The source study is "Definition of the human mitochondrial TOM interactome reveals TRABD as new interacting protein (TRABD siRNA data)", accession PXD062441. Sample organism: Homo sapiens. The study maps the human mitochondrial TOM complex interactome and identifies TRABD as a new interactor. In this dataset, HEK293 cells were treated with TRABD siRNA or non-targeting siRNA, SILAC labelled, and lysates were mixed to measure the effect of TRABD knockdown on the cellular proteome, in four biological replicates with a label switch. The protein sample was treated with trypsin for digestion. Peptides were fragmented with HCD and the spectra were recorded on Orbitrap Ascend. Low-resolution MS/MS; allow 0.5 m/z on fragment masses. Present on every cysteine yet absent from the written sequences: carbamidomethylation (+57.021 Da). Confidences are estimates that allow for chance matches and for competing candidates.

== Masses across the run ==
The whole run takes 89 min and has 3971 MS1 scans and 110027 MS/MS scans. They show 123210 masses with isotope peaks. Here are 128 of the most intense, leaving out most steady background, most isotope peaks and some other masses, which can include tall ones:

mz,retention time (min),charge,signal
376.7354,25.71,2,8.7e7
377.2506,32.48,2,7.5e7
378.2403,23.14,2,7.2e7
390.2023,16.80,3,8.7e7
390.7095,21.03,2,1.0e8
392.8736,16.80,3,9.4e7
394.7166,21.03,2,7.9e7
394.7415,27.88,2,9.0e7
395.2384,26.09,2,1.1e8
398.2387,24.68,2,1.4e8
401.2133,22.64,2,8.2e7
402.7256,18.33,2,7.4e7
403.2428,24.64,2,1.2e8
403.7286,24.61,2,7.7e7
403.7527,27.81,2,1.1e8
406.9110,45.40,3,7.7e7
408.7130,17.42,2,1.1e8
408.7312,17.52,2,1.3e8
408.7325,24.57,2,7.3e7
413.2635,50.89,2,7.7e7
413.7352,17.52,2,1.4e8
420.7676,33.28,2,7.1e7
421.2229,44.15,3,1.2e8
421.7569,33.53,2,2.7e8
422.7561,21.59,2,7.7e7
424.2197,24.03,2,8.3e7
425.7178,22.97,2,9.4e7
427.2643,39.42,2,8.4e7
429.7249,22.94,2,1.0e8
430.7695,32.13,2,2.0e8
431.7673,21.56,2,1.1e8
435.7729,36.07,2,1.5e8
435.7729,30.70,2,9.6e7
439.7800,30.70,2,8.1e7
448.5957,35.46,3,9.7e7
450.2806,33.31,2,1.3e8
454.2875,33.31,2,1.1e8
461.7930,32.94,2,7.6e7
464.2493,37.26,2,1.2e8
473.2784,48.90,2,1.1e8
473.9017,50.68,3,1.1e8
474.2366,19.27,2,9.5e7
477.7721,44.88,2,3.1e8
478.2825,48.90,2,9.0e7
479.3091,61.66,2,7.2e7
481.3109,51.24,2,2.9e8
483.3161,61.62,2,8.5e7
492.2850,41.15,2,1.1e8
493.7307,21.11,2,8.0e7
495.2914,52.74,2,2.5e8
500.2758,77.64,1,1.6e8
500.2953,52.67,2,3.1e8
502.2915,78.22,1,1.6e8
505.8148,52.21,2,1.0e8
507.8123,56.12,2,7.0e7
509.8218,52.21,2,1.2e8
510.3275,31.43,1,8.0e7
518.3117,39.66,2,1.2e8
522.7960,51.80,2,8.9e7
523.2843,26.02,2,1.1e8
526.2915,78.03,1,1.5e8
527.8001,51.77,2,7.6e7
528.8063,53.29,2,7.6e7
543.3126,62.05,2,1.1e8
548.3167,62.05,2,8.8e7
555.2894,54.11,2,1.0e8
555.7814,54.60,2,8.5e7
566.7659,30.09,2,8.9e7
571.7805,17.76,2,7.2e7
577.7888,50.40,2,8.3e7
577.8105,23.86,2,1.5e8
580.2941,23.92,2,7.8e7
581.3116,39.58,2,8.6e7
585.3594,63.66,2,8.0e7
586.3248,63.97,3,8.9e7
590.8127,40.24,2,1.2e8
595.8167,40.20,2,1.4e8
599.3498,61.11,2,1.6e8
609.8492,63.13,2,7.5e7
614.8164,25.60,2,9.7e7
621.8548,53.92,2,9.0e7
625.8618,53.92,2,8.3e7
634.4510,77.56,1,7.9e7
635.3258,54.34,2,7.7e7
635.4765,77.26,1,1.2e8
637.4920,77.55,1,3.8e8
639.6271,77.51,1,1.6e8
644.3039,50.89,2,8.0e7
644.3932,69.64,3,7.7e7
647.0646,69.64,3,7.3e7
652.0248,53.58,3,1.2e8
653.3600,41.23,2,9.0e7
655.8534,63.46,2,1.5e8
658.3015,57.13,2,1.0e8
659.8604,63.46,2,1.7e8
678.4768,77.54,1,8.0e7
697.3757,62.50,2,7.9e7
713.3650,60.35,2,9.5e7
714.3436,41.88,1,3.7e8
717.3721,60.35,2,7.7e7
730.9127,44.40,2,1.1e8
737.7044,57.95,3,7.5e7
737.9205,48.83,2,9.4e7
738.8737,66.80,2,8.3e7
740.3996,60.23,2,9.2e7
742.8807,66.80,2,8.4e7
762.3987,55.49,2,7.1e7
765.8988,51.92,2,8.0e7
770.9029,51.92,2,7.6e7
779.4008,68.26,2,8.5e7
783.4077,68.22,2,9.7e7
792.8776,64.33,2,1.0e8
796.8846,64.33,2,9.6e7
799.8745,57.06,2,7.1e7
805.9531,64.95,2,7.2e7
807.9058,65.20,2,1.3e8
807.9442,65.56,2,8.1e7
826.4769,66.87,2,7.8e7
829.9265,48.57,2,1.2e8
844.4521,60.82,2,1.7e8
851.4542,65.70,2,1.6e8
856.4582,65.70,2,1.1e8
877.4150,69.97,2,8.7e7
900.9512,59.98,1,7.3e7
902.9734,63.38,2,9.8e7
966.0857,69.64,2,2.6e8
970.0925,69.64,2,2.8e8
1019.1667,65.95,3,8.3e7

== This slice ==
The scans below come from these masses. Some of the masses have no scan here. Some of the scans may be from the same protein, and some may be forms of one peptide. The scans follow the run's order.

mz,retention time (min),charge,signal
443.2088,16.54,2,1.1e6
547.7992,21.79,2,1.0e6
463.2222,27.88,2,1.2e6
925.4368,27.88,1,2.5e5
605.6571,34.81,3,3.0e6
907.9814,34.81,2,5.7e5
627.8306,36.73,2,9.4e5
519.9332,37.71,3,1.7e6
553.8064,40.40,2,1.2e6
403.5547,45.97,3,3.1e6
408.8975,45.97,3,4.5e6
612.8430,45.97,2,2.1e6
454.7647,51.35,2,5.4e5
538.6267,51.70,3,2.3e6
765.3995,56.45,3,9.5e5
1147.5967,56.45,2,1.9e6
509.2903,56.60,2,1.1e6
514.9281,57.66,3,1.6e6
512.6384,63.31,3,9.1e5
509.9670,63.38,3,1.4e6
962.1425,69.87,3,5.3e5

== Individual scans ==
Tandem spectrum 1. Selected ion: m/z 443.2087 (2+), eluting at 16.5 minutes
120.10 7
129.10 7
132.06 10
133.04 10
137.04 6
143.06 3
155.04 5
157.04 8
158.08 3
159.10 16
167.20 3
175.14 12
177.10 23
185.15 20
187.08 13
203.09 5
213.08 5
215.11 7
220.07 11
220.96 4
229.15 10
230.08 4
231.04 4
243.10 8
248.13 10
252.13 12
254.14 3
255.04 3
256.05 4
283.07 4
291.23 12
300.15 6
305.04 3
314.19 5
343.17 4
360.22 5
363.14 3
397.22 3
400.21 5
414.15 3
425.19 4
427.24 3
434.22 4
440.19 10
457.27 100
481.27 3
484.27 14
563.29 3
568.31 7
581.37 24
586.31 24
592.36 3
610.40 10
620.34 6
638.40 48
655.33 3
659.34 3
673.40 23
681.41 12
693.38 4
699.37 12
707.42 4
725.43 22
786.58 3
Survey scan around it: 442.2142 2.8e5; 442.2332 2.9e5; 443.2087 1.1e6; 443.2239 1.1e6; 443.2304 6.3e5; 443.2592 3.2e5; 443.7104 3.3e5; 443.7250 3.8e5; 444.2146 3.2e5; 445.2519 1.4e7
Peak annotations:
133.04 → a1
167.20 → y1-H2O
185.15 → y1
220.07 → a2
248.13 → b2
291.23 → y5++
305.04 → b3
314.19 → y2
427.24 → y3
484.27 → y4
563.29 → y5-H2O
581.37 → y5
620.34 → y6-H2O
638.40 → y6
707.42 → y7-H2O
725.43 → y7
Rank 1: CSGPGLER[Label:13C(6)15N(4)]
Confidence: 0.99
Protein: Filamin-A (FLNA, P21333)

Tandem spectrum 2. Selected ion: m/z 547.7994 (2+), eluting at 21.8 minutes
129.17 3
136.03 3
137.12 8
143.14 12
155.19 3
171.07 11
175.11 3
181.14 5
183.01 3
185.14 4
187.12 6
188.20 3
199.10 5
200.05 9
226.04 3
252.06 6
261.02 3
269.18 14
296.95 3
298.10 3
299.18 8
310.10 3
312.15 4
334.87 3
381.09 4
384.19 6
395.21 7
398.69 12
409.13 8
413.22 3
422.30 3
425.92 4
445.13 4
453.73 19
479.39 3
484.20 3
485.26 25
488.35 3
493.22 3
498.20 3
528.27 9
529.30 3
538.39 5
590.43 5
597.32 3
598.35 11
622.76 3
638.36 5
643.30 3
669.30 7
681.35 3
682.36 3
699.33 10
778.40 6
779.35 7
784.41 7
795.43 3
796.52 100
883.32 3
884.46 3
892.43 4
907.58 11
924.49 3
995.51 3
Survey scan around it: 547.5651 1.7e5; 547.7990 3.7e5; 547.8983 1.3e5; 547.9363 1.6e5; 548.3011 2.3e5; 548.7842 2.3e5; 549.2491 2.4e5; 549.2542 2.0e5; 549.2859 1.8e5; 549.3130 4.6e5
Peak annotations:
137.12 → y1-H2O
143.14 → a2
155.19 → y1
171.07 → b2
269.18 → y2
299.18 → b3
384.19 → y3
398.69 → y7++
453.73 → y8-H2O++
485.26 → y4
598.35 → y5
681.35 → y6-H2O
699.33 → y6
778.40 → y7-H2O
796.52 → y7
924.49 → y8
995.51 → y9
Rank 1: VAQPTITDNK[Label:13C(6)15N(2)]
Confidence: 0.99
Protein: Filamin-A (FLNA, P21333)

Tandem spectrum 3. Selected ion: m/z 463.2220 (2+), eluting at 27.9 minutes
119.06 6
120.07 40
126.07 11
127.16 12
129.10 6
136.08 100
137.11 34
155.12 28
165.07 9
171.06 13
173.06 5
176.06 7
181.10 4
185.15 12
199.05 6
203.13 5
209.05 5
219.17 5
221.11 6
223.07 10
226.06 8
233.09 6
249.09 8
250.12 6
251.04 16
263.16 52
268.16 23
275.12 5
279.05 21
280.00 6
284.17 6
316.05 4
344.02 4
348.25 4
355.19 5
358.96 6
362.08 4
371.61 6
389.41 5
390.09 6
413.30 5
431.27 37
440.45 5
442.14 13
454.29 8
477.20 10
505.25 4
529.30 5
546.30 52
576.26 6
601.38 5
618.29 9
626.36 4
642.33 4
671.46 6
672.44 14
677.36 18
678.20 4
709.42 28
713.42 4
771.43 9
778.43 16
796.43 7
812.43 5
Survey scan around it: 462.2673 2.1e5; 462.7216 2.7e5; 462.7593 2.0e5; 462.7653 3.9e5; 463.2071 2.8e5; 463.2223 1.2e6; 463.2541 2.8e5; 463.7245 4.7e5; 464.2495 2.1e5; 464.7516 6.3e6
Peak annotations:
136.08 → Imm-Y
155.12 → y1
199.05 → b2-H2O
268.16 → y2
355.19 → y5++
362.08 → b3-H2O
413.30 → y3-H2O
431.27 → y3
477.20 → b4-H2O
529.30 → y4-NH3
546.30 → y4
709.42 → y5
771.43 → b6
778.43 → y6-H2O
796.43 → y6
Rank 1: ESYDYLK[Label:13C(6)15N(2)]
Confidence: 0.99
Protein: Vacuolar protein sorting-associated protein 29 (VPS29, Q9UBQ0)

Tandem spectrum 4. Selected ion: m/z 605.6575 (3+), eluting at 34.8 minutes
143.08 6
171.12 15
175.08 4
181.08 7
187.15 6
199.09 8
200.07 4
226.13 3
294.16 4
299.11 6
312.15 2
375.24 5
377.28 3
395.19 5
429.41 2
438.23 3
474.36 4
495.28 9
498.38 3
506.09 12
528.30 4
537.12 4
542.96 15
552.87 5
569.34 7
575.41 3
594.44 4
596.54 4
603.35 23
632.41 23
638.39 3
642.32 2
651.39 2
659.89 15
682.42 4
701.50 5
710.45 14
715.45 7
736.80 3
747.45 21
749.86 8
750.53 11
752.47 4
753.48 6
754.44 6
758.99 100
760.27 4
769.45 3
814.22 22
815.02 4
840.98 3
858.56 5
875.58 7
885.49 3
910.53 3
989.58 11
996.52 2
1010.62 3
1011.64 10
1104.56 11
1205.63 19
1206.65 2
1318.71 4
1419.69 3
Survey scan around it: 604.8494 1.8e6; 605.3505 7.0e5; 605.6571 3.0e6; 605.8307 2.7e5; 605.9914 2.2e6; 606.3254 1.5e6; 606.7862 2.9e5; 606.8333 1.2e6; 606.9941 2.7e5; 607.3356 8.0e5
Relative to scan 2, this peptide measures about 720.37 Da heavier. Recurring here: scan 2's b2 and b3. Shifted by that mass: scan 2's y1 to 875.58 (y8 here), y2 to 989.58 (y9 here), y3 to 1104.56 (y10 here), y4 to 1205.63 (y11 here), y5 to 1318.71 (y12 here).
Peak annotations:
143.08 → a2
171.12 → b2
175.08 → y1
299.11 → b3
375.24 → y3
438.23 → y8++
474.36 → y4
495.28 → y9++
552.87 → y10++
575.41 → y5
603.35 → y11++
632.41 → y6
659.89 → y12++
710.45 → y13++
747.45 → y7
758.99 → y14++
814.22 → y15-H2O++
875.58 → y8
989.58 → y9
1104.56 → y10
1205.63 → y11
1206.65 → y11 isotope
1318.71 → y12
1419.69 → y13
Rank 1: VAQPTITDNKDGTVTVR
Confidence: 0.99
Protein: Filamin-A (FLNA, P21333)

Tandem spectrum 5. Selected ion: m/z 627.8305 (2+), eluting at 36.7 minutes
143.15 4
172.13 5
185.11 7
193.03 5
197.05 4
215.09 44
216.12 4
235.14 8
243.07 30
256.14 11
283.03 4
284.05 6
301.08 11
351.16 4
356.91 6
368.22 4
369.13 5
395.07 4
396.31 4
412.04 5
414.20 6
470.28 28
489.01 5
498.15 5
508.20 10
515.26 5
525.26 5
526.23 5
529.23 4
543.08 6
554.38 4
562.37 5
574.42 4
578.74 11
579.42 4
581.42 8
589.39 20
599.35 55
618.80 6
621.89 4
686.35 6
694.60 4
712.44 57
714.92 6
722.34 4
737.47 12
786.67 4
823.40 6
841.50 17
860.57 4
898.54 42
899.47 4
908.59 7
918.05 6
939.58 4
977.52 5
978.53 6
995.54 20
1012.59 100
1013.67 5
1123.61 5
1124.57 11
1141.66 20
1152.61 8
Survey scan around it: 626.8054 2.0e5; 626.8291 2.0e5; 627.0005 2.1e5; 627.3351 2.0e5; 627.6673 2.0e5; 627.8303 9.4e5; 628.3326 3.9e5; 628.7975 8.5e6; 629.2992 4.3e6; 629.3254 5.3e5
Peak annotations:
185.11 → y1
215.09 → a2
243.07 → b2
256.14 → y2
351.16 → y3-H2O
356.91 → y6++
369.13 → y3
414.20 → b4
470.28 → y4
515.26 → a5
525.26 → b5-H2O
581.42 → y5-H2O
599.35 → y5
618.80 → p-H2O++
712.44 → y6
823.40 → y7-H2O
841.50 → y7
898.54 → y8
899.47 → y8 isotope
995.54 → y9-NH3
1012.59 → y9
1013.67 → y9 isotope
1123.61 → y10-H2O
1124.57 → y10-NH3
1141.66 → y10
Rank 1: LENGEIETIAR[Label:13C(6)15N(4)]
Confidence: 0.99
Protein: Adipocyte plasma membrane-associated protein (APMAP, Q9HDC9)

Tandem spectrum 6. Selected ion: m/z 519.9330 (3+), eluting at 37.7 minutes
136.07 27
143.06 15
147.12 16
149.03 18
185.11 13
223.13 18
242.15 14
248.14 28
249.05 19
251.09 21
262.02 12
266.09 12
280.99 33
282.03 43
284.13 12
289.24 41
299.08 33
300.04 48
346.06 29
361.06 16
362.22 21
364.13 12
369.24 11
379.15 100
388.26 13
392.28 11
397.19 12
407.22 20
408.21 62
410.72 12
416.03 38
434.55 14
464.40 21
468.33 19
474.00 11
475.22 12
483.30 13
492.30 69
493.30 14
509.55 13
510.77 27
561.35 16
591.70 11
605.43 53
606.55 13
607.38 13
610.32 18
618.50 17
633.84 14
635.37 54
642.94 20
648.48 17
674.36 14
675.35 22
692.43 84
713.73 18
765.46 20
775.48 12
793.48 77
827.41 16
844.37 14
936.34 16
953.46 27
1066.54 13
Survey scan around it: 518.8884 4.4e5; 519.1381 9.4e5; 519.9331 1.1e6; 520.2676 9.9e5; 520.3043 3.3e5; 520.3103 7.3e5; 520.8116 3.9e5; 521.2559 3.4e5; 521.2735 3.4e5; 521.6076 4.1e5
Peak annotations:
147.12 → y1
242.15 → b2
248.14 → y2
362.22 → b3-NH3
379.15 → b3
397.19 → y7++
408.21 → y3
492.30 → b4
493.30 → b4 isotope
605.43 → b5
606.55 → b5 isotope
635.37 → y5
675.35 → y6-NH3
692.43 → y6
765.46 → b6
793.48 → y7
953.46 → y8
1066.54 → y9
Rank 1: IQHILCTGNLCTK
Confidence: 0.99
Protein: Vacuolar protein sorting-associated protein 29 (VPS29, Q9UBQ0)

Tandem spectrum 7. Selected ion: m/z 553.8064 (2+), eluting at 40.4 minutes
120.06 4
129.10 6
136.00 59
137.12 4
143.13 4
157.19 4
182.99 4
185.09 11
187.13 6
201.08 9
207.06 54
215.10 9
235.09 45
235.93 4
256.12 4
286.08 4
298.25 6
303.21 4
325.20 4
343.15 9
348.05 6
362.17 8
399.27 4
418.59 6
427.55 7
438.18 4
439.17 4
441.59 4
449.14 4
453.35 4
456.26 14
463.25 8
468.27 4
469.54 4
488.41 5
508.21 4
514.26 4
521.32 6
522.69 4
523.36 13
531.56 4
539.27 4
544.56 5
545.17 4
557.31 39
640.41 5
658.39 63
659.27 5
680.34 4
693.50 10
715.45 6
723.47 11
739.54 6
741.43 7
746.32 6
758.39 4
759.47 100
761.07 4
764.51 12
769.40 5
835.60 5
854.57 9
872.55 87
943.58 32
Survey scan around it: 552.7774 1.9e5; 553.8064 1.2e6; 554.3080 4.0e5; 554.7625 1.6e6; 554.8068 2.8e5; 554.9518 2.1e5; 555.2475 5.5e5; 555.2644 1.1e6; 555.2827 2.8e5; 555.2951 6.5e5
Peak annotations:
185.09 → y1
207.06 → a2
235.09 → b2
256.12 → y2
325.20 → y3-H2O
343.15 → y3
438.18 → y4-H2O
449.14 → b4
456.26 → y4
463.25 → y9-H2O++
539.27 → y5-H2O
557.31 → y5
640.41 → y6-H2O
658.39 → y6
659.27 → y6 isotope
741.43 → y7-H2O
746.32 → b7-H2O
759.47 → y7
764.51 → b7
854.57 → y8-H2O
872.55 → y8
943.58 → y9
Rank 1: YALTTTLSAR[Label:13C(6)15N(4)]
Confidence: 0.99
Protein: MYG1 exonuclease (MYG1, Q9HB07)

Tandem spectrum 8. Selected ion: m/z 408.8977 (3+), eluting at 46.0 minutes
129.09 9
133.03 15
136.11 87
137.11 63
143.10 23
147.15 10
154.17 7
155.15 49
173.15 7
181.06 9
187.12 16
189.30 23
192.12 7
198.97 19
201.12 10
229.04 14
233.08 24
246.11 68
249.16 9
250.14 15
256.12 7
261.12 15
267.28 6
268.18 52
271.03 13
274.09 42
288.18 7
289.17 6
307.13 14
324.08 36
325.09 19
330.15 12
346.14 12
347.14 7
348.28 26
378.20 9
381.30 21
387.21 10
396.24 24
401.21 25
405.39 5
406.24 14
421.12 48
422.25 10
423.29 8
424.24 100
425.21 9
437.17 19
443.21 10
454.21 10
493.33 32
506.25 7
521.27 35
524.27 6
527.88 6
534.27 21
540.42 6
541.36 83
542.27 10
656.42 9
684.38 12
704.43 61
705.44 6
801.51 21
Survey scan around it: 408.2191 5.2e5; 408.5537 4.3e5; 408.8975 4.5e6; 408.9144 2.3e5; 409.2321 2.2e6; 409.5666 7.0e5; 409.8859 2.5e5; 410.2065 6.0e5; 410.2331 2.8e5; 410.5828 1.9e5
Peak annotations:
136.11 → Imm-Y
155.15 → y1
250.14 → b2-H2O or y2-H2O
261.12 → b5++
268.18 → y2 or b2
307.13 → b3-H2O
381.30 → y3
396.24 → a4
401.21 → y6++
406.24 → b4-H2O
424.24 → b4
425.21 → b4 isotope
521.27 → b5
524.27 → y4-NH3
541.36 → y4
542.27 → y4 isotope
684.38 → b6
704.43 → y5
705.44 → y5 isotope
801.51 → y6
Rank 1: K[Label:13C(6)15N(2)]MGVPYCIIK[Label:13C(6)15N(2)]
Confidence: 0.99
Protein: Large ribosomal subunit protein eL8 (RPL7A, P62424)

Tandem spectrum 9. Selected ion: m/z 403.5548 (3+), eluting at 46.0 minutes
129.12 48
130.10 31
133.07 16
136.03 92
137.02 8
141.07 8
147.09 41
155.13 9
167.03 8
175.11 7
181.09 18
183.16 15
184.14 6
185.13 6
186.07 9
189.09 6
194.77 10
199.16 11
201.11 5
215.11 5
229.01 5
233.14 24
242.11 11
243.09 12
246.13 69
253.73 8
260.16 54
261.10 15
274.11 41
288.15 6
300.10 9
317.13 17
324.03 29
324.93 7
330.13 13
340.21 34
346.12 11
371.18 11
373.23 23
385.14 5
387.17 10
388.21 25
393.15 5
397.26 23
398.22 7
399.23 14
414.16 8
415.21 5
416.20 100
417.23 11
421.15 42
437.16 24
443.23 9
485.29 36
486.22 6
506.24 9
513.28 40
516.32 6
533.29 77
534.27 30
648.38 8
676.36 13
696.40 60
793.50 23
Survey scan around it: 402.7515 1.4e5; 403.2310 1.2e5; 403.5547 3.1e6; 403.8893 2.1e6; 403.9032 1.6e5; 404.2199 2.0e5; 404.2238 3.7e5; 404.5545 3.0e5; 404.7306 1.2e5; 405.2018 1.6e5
Peak annotations:
129.12 → y1-H2O
136.03 → Imm-Y
147.09 → y1
242.11 → b2-H2O or y2-H2O
243.09 → b2-NH3 or y2-NH3
260.16 → y2 or b2
300.10 → b3-NH3
317.13 → b3
373.23 → y3
388.21 → a4 or y6-H2O++
397.26 → y6++
399.23 → b4-NH3
416.20 → b4
417.23 → b4 isotope
513.28 → b5
516.32 → y4-NH3
533.29 → y4
534.27 → y4 isotope
676.36 → b6
696.40 → y5
793.50 → y6
Rank 1: KMGVPYCIIK
Confidence: 0.99
Protein: Large ribosomal subunit protein eL8 (RPL7A, P62424)

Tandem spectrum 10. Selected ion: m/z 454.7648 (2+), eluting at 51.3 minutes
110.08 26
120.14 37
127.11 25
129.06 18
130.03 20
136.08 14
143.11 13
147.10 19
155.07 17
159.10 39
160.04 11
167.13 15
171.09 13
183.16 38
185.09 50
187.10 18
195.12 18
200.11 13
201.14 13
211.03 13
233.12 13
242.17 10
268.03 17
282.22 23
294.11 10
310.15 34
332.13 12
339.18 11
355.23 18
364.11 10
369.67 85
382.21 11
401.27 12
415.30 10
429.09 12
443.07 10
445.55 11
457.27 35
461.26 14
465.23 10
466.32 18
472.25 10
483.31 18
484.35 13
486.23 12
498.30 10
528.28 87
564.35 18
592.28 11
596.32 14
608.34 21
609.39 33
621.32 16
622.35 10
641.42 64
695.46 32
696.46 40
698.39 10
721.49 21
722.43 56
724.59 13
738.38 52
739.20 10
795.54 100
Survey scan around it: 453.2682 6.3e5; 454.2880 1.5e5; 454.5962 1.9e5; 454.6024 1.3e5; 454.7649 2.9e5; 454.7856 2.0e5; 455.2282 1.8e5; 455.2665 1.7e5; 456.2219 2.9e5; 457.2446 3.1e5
Peak annotations:
120.14 → Imm-F
129.06 → y1-H2O
136.08 → Imm-Y
143.11 → a2
147.10 → y1
171.09 → b2
268.03 → b3
310.15 → y2
369.67 → y6++
457.27 → y3
528.28 → y4
641.42 → y5
738.38 → y6
739.20 → y6 isotope
795.54 → y7
Rank 1: LGPLAFYK
Confidence: 0.99
Protein: Mitochondrial dicarboxylate carrier (SLC25A10, Q9UBX3)

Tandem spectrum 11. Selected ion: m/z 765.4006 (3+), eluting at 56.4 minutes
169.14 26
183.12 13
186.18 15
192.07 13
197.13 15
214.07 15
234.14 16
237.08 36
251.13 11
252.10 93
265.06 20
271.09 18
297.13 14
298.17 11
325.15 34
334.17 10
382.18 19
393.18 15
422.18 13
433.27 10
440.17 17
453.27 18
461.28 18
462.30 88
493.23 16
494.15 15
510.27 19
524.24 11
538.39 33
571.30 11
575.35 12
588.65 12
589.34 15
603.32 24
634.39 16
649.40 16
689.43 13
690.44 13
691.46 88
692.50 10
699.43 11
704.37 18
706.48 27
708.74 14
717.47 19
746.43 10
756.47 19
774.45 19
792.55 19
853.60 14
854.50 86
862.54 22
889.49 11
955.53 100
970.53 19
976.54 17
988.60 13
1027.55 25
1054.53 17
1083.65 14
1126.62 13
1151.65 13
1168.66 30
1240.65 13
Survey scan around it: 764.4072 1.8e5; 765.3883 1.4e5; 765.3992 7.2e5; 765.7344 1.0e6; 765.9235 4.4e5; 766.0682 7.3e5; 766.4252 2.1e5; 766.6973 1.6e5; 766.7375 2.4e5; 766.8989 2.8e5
Peak annotations:
183.12 → y3++
237.08 → a2
252.10 → y2
265.06 → b2
334.17 → a3
433.27 → a4
461.28 → b4
462.30 → y4
571.30 → b5-H2O
589.34 → b5
634.39 → y6
689.43 → a6
691.46 → y7
692.50 → y7 isotope
699.43 → b6-H2O
717.47 → b6
746.43 → a7
756.47 → b7-H2O
774.45 → b7
853.60 → y17++
854.50 → y8
955.53 → y9
970.53 → b9
1027.55 → b10
1054.53 → y10
1126.62 → b11
1151.65 → y11-NH3
1168.66 → y11
1240.65 → b12
Rank 1: YTPVQQGPVGVNVTYGGDPIPK[Label:13C(6)15N(2)]
Confidence: 0.99
Protein: Filamin-A (FLNA, P21333)

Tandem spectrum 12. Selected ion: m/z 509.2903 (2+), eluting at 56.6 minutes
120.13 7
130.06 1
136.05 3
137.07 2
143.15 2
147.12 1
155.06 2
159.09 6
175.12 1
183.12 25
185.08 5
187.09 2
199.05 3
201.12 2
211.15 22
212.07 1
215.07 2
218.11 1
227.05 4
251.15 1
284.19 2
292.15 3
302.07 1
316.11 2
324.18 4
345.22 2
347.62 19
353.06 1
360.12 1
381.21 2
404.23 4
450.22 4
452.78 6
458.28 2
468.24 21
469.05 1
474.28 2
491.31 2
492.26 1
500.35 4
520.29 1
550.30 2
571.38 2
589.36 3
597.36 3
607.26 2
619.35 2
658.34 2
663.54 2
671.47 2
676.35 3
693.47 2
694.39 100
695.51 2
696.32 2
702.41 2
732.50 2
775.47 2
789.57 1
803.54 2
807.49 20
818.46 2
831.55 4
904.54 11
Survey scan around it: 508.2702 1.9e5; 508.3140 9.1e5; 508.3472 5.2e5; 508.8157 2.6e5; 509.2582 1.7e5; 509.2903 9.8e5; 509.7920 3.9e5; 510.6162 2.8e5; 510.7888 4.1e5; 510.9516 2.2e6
Peak annotations:
159.09 → Imm-W
183.12 → a2
185.08 → y1
211.15 → b2
324.18 → b3
347.62 → y5++
450.22 → y3-H2O
452.78 → y7++
468.24 → y3
469.05 → y3 isotope
500.35 → p-H2O++
597.36 → y4
676.35 → y5-H2O
694.39 → y5
695.51 → y5 isotope
807.49 → y6
904.54 → y7
Rank 1: LPLPEPWR[Label:13C(6)15N(4)]
Confidence: 0.99
Protein: MYG1 exonuclease (MYG1, Q9HB07)

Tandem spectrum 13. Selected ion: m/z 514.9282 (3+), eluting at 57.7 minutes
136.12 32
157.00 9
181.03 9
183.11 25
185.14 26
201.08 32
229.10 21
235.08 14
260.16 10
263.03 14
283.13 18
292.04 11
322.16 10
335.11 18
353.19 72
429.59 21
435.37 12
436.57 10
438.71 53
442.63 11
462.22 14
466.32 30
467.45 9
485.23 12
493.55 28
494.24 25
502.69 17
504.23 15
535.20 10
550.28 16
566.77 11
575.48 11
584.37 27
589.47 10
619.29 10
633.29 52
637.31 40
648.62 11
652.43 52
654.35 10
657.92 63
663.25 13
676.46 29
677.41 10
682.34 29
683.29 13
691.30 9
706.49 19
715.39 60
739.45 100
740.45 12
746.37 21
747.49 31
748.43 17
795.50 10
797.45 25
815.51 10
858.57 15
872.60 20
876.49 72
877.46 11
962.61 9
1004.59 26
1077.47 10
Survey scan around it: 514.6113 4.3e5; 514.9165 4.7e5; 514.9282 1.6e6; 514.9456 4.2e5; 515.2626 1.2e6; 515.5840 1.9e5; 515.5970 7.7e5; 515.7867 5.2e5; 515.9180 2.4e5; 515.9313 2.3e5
Peak annotations:
136.12 → Imm-Y
185.14 → y1
201.08 → a2
229.10 → b2
353.19 → y3
438.71 → y7++
466.32 → y4
467.45 → y4 isotope
502.69 → y8++
584.37 → y9++
652.43 → y5
657.92 → y10++
715.39 → y11++
739.45 → y6
740.45 → y6 isotope
876.49 → y7
877.46 → y7 isotope
1004.59 → y8
1077.47 → b8
Rank 1: LDFYQHSWLPAR[Label:13C(6)15N(4)]
Confidence: 0.99
Protein: MYG1 exonuclease (MYG1, Q9HB07)

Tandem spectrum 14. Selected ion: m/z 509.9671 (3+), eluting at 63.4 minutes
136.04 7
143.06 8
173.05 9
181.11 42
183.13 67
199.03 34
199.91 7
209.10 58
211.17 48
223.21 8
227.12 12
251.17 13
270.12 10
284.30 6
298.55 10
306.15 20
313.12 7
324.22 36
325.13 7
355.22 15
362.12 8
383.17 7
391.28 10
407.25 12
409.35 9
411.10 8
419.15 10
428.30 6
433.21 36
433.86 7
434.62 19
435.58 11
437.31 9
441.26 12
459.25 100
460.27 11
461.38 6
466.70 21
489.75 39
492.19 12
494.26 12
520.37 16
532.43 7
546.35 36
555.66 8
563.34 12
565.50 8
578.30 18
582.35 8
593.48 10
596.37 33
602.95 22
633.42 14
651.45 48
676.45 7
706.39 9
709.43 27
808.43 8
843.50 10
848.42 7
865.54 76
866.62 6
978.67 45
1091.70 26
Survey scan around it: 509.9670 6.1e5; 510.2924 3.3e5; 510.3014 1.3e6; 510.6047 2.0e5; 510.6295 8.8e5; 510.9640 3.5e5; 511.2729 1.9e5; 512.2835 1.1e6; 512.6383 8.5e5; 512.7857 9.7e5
Peak annotations:
199.03 → a2
209.10 → b2-H2O
227.12 → b2
306.15 → b3-H2O
324.22 → b3
355.22 → y6++
362.12 → y3
433.21 → y8++
437.31 → b4
441.26 → y4-H2O
459.25 → y4
460.27 → y4 isotope
489.75 → y9++
532.43 → b5-H2O
546.35 → y10++
578.30 → y5-H2O
596.37 → y5
602.95 → y11++
651.45 → y12++
709.43 → y6
808.43 → y7
848.42 → y8-NH3
865.54 → y8
866.62 → y8 isotope
978.67 → y9
1091.70 → y10
Rank 1: EPPLLLGVLHPNTK
Confidence: 0.99
Protein: Adipocyte plasma membrane-associated protein (APMAP, Q9HDC9)

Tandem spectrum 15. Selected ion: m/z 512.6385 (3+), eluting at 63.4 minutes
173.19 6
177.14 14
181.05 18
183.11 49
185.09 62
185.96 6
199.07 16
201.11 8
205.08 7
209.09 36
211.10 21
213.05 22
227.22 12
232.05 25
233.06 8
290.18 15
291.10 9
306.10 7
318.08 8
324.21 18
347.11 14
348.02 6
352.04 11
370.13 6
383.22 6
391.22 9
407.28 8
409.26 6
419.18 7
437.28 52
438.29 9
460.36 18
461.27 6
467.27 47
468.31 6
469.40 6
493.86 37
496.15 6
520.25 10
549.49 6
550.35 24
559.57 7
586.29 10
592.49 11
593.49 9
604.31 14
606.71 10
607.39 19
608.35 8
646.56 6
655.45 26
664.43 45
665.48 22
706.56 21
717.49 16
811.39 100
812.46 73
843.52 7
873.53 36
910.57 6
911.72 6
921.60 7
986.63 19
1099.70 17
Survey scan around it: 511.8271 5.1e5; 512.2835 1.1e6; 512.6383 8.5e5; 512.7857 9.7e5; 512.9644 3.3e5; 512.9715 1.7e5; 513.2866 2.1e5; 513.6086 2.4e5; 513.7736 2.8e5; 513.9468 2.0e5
Relative to scan 14, this peptide measures about 8.01 Da heavier. Recurring here: scan 14's b2 and b3. Moved by the same mass: scan 14's y3 to 370.13, y4 to 467.27, y5 to 604.31, y6 to 717.49, y8 to 873.53.
Peak annotations:
199.07 → a2
209.09 → b2-H2O
227.22 → b2
306.10 → b3-H2O
324.21 → b3
370.13 → y3
419.18 → b4-H2O
437.28 → b4 or y8++
467.27 → y4
468.31 → y4 isotope
493.86 → y9++
550.35 → b5 or y10++
586.29 → y5-H2O
604.31 → y5
655.45 → y12++
717.49 → y6
873.53 → y8
986.63 → y9
1099.70 → y10
Rank 1: EPPLLLGVLHPNTK[Label:13C(6)15N(2)]
Confidence: 0.99
Protein: Adipocyte plasma membrane-associated protein (APMAP, Q9HDC9)

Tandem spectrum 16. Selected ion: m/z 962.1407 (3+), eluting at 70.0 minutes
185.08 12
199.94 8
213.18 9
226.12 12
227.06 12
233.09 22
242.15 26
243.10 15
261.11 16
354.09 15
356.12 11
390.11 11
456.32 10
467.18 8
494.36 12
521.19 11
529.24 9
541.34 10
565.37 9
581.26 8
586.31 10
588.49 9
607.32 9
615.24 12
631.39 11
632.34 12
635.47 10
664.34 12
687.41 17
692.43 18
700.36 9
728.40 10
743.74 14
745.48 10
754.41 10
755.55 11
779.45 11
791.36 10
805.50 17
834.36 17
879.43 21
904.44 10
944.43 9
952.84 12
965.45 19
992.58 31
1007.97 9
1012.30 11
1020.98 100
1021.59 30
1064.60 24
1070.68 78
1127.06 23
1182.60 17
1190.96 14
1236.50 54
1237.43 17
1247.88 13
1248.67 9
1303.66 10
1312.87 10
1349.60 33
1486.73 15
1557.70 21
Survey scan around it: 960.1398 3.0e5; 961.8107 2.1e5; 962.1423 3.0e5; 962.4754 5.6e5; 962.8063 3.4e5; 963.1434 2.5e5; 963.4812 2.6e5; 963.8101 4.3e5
Peak annotations:
185.08 → y1
233.09 → a2
242.15 → y2
261.11 → b2
390.11 → b3
529.24 → y5
586.31 → y6
615.24 → b5-NH3
632.34 → b5
687.41 → y7
700.36 → b13++
728.40 → b6-NH3
743.74 → y14++
745.48 → b6
779.45 → y15++
834.36 → y8
879.43 → y17++
944.43 → y18++
965.45 → y9
992.58 → y19++
1020.98 → y20++
1064.60 → y10
1070.68 → y21++
1127.06 → y22++
1190.96 → y23++
1236.50 → y12
1237.43 → y12 isotope
1303.66 → y25-H2O++
1312.87 → y25++
1349.60 → y13
1486.73 → y14
1557.70 → y15
Rank 1: LFENQLVGPESIAHIGDVMFTGTADGR[Label:13C(6)15N(4)]
Confidence: 0.99
Protein: Adipocyte plasma membrane-associated protein (APMAP, Q9HDC9)

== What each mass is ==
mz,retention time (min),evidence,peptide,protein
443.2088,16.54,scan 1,CSGPGLER[Label:13C(6)15N(4)],FLNA
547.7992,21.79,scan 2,VAQPTITDNK[Label:13C(6)15N(2)],FLNA
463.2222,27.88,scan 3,ESYDYLK[Label:13C(6)15N(2)],VPS29
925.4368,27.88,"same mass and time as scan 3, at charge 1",ESYDYLK[Label:13C(6)15N(2)],VPS29
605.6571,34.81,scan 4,VAQPTITDNKDGTVTVR,FLNA
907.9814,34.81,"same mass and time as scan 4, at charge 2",VAQPTITDNKDGTVTVR,FLNA
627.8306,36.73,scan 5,LENGEIETIAR[Label:13C(6)15N(4)],APMAP
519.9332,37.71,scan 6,IQHILCTGNLCTK,VPS29
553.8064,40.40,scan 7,YALTTTLSAR[Label:13C(6)15N(4)],MYG1
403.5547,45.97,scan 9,KMGVPYCIIK,RPL7A
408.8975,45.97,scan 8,K[Label:13C(6)15N(2)]MGVPYCIIK[Label:13C(6)15N(2)],RPL7A
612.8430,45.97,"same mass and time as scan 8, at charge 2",K[Label:13C(6)15N(2)]MGVPYCIIK[Label:13C(6)15N(2)],RPL7A
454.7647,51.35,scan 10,LGPLAFYK,SLC25A10
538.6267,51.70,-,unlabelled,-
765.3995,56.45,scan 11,YTPVQQGPVGVNVTYGGDPIPK[Label:13C(6)15N(2)],FLNA
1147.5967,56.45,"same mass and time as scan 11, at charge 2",YTPVQQGPVGVNVTYGGDPIPK[Label:13C(6)15N(2)],FLNA
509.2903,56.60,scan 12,LPLPEPWR[Label:13C(6)15N(4)],MYG1
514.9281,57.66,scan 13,LDFYQHSWLPAR[Label:13C(6)15N(4)],MYG1
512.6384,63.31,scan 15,EPPLLLGVLHPNTK[Label:13C(6)15N(2)],APMAP
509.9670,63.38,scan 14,EPPLLLGVLHPNTK,APMAP
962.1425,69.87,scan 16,LFENQLVGPESIAHIGDVMFTGTADGR[Label:13C(6)15N(4)],APMAP

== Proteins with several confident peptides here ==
- Scans 1, 2, 4 and 11: 4 peptides of Filamin-A (FLNA, P21333). These scans cover residues 937-958, 1165-1172 and 1815-1831 of its 2647 residues.
- Scans 3 and 6: 2 peptides of Vacuolar protein sorting-associated protein 29 (VPS29, Q9UBQ0). These scans cover residues 31-50 of its 182 residues.
- Scans 5, 14, 15 and 16: 3 peptides of Adipocyte plasma membrane-associated protein (APMAP, Q9HDC9). These scans cover residues 74-87, 94-120 and 124-134 of its 416 residues.
- Scans 7, 12 and 13: 3 peptides of MYG1 exonuclease (MYG1, Q9HB07). These scans cover residues 189-198, 232-243 and 317-324 of its 376 residues.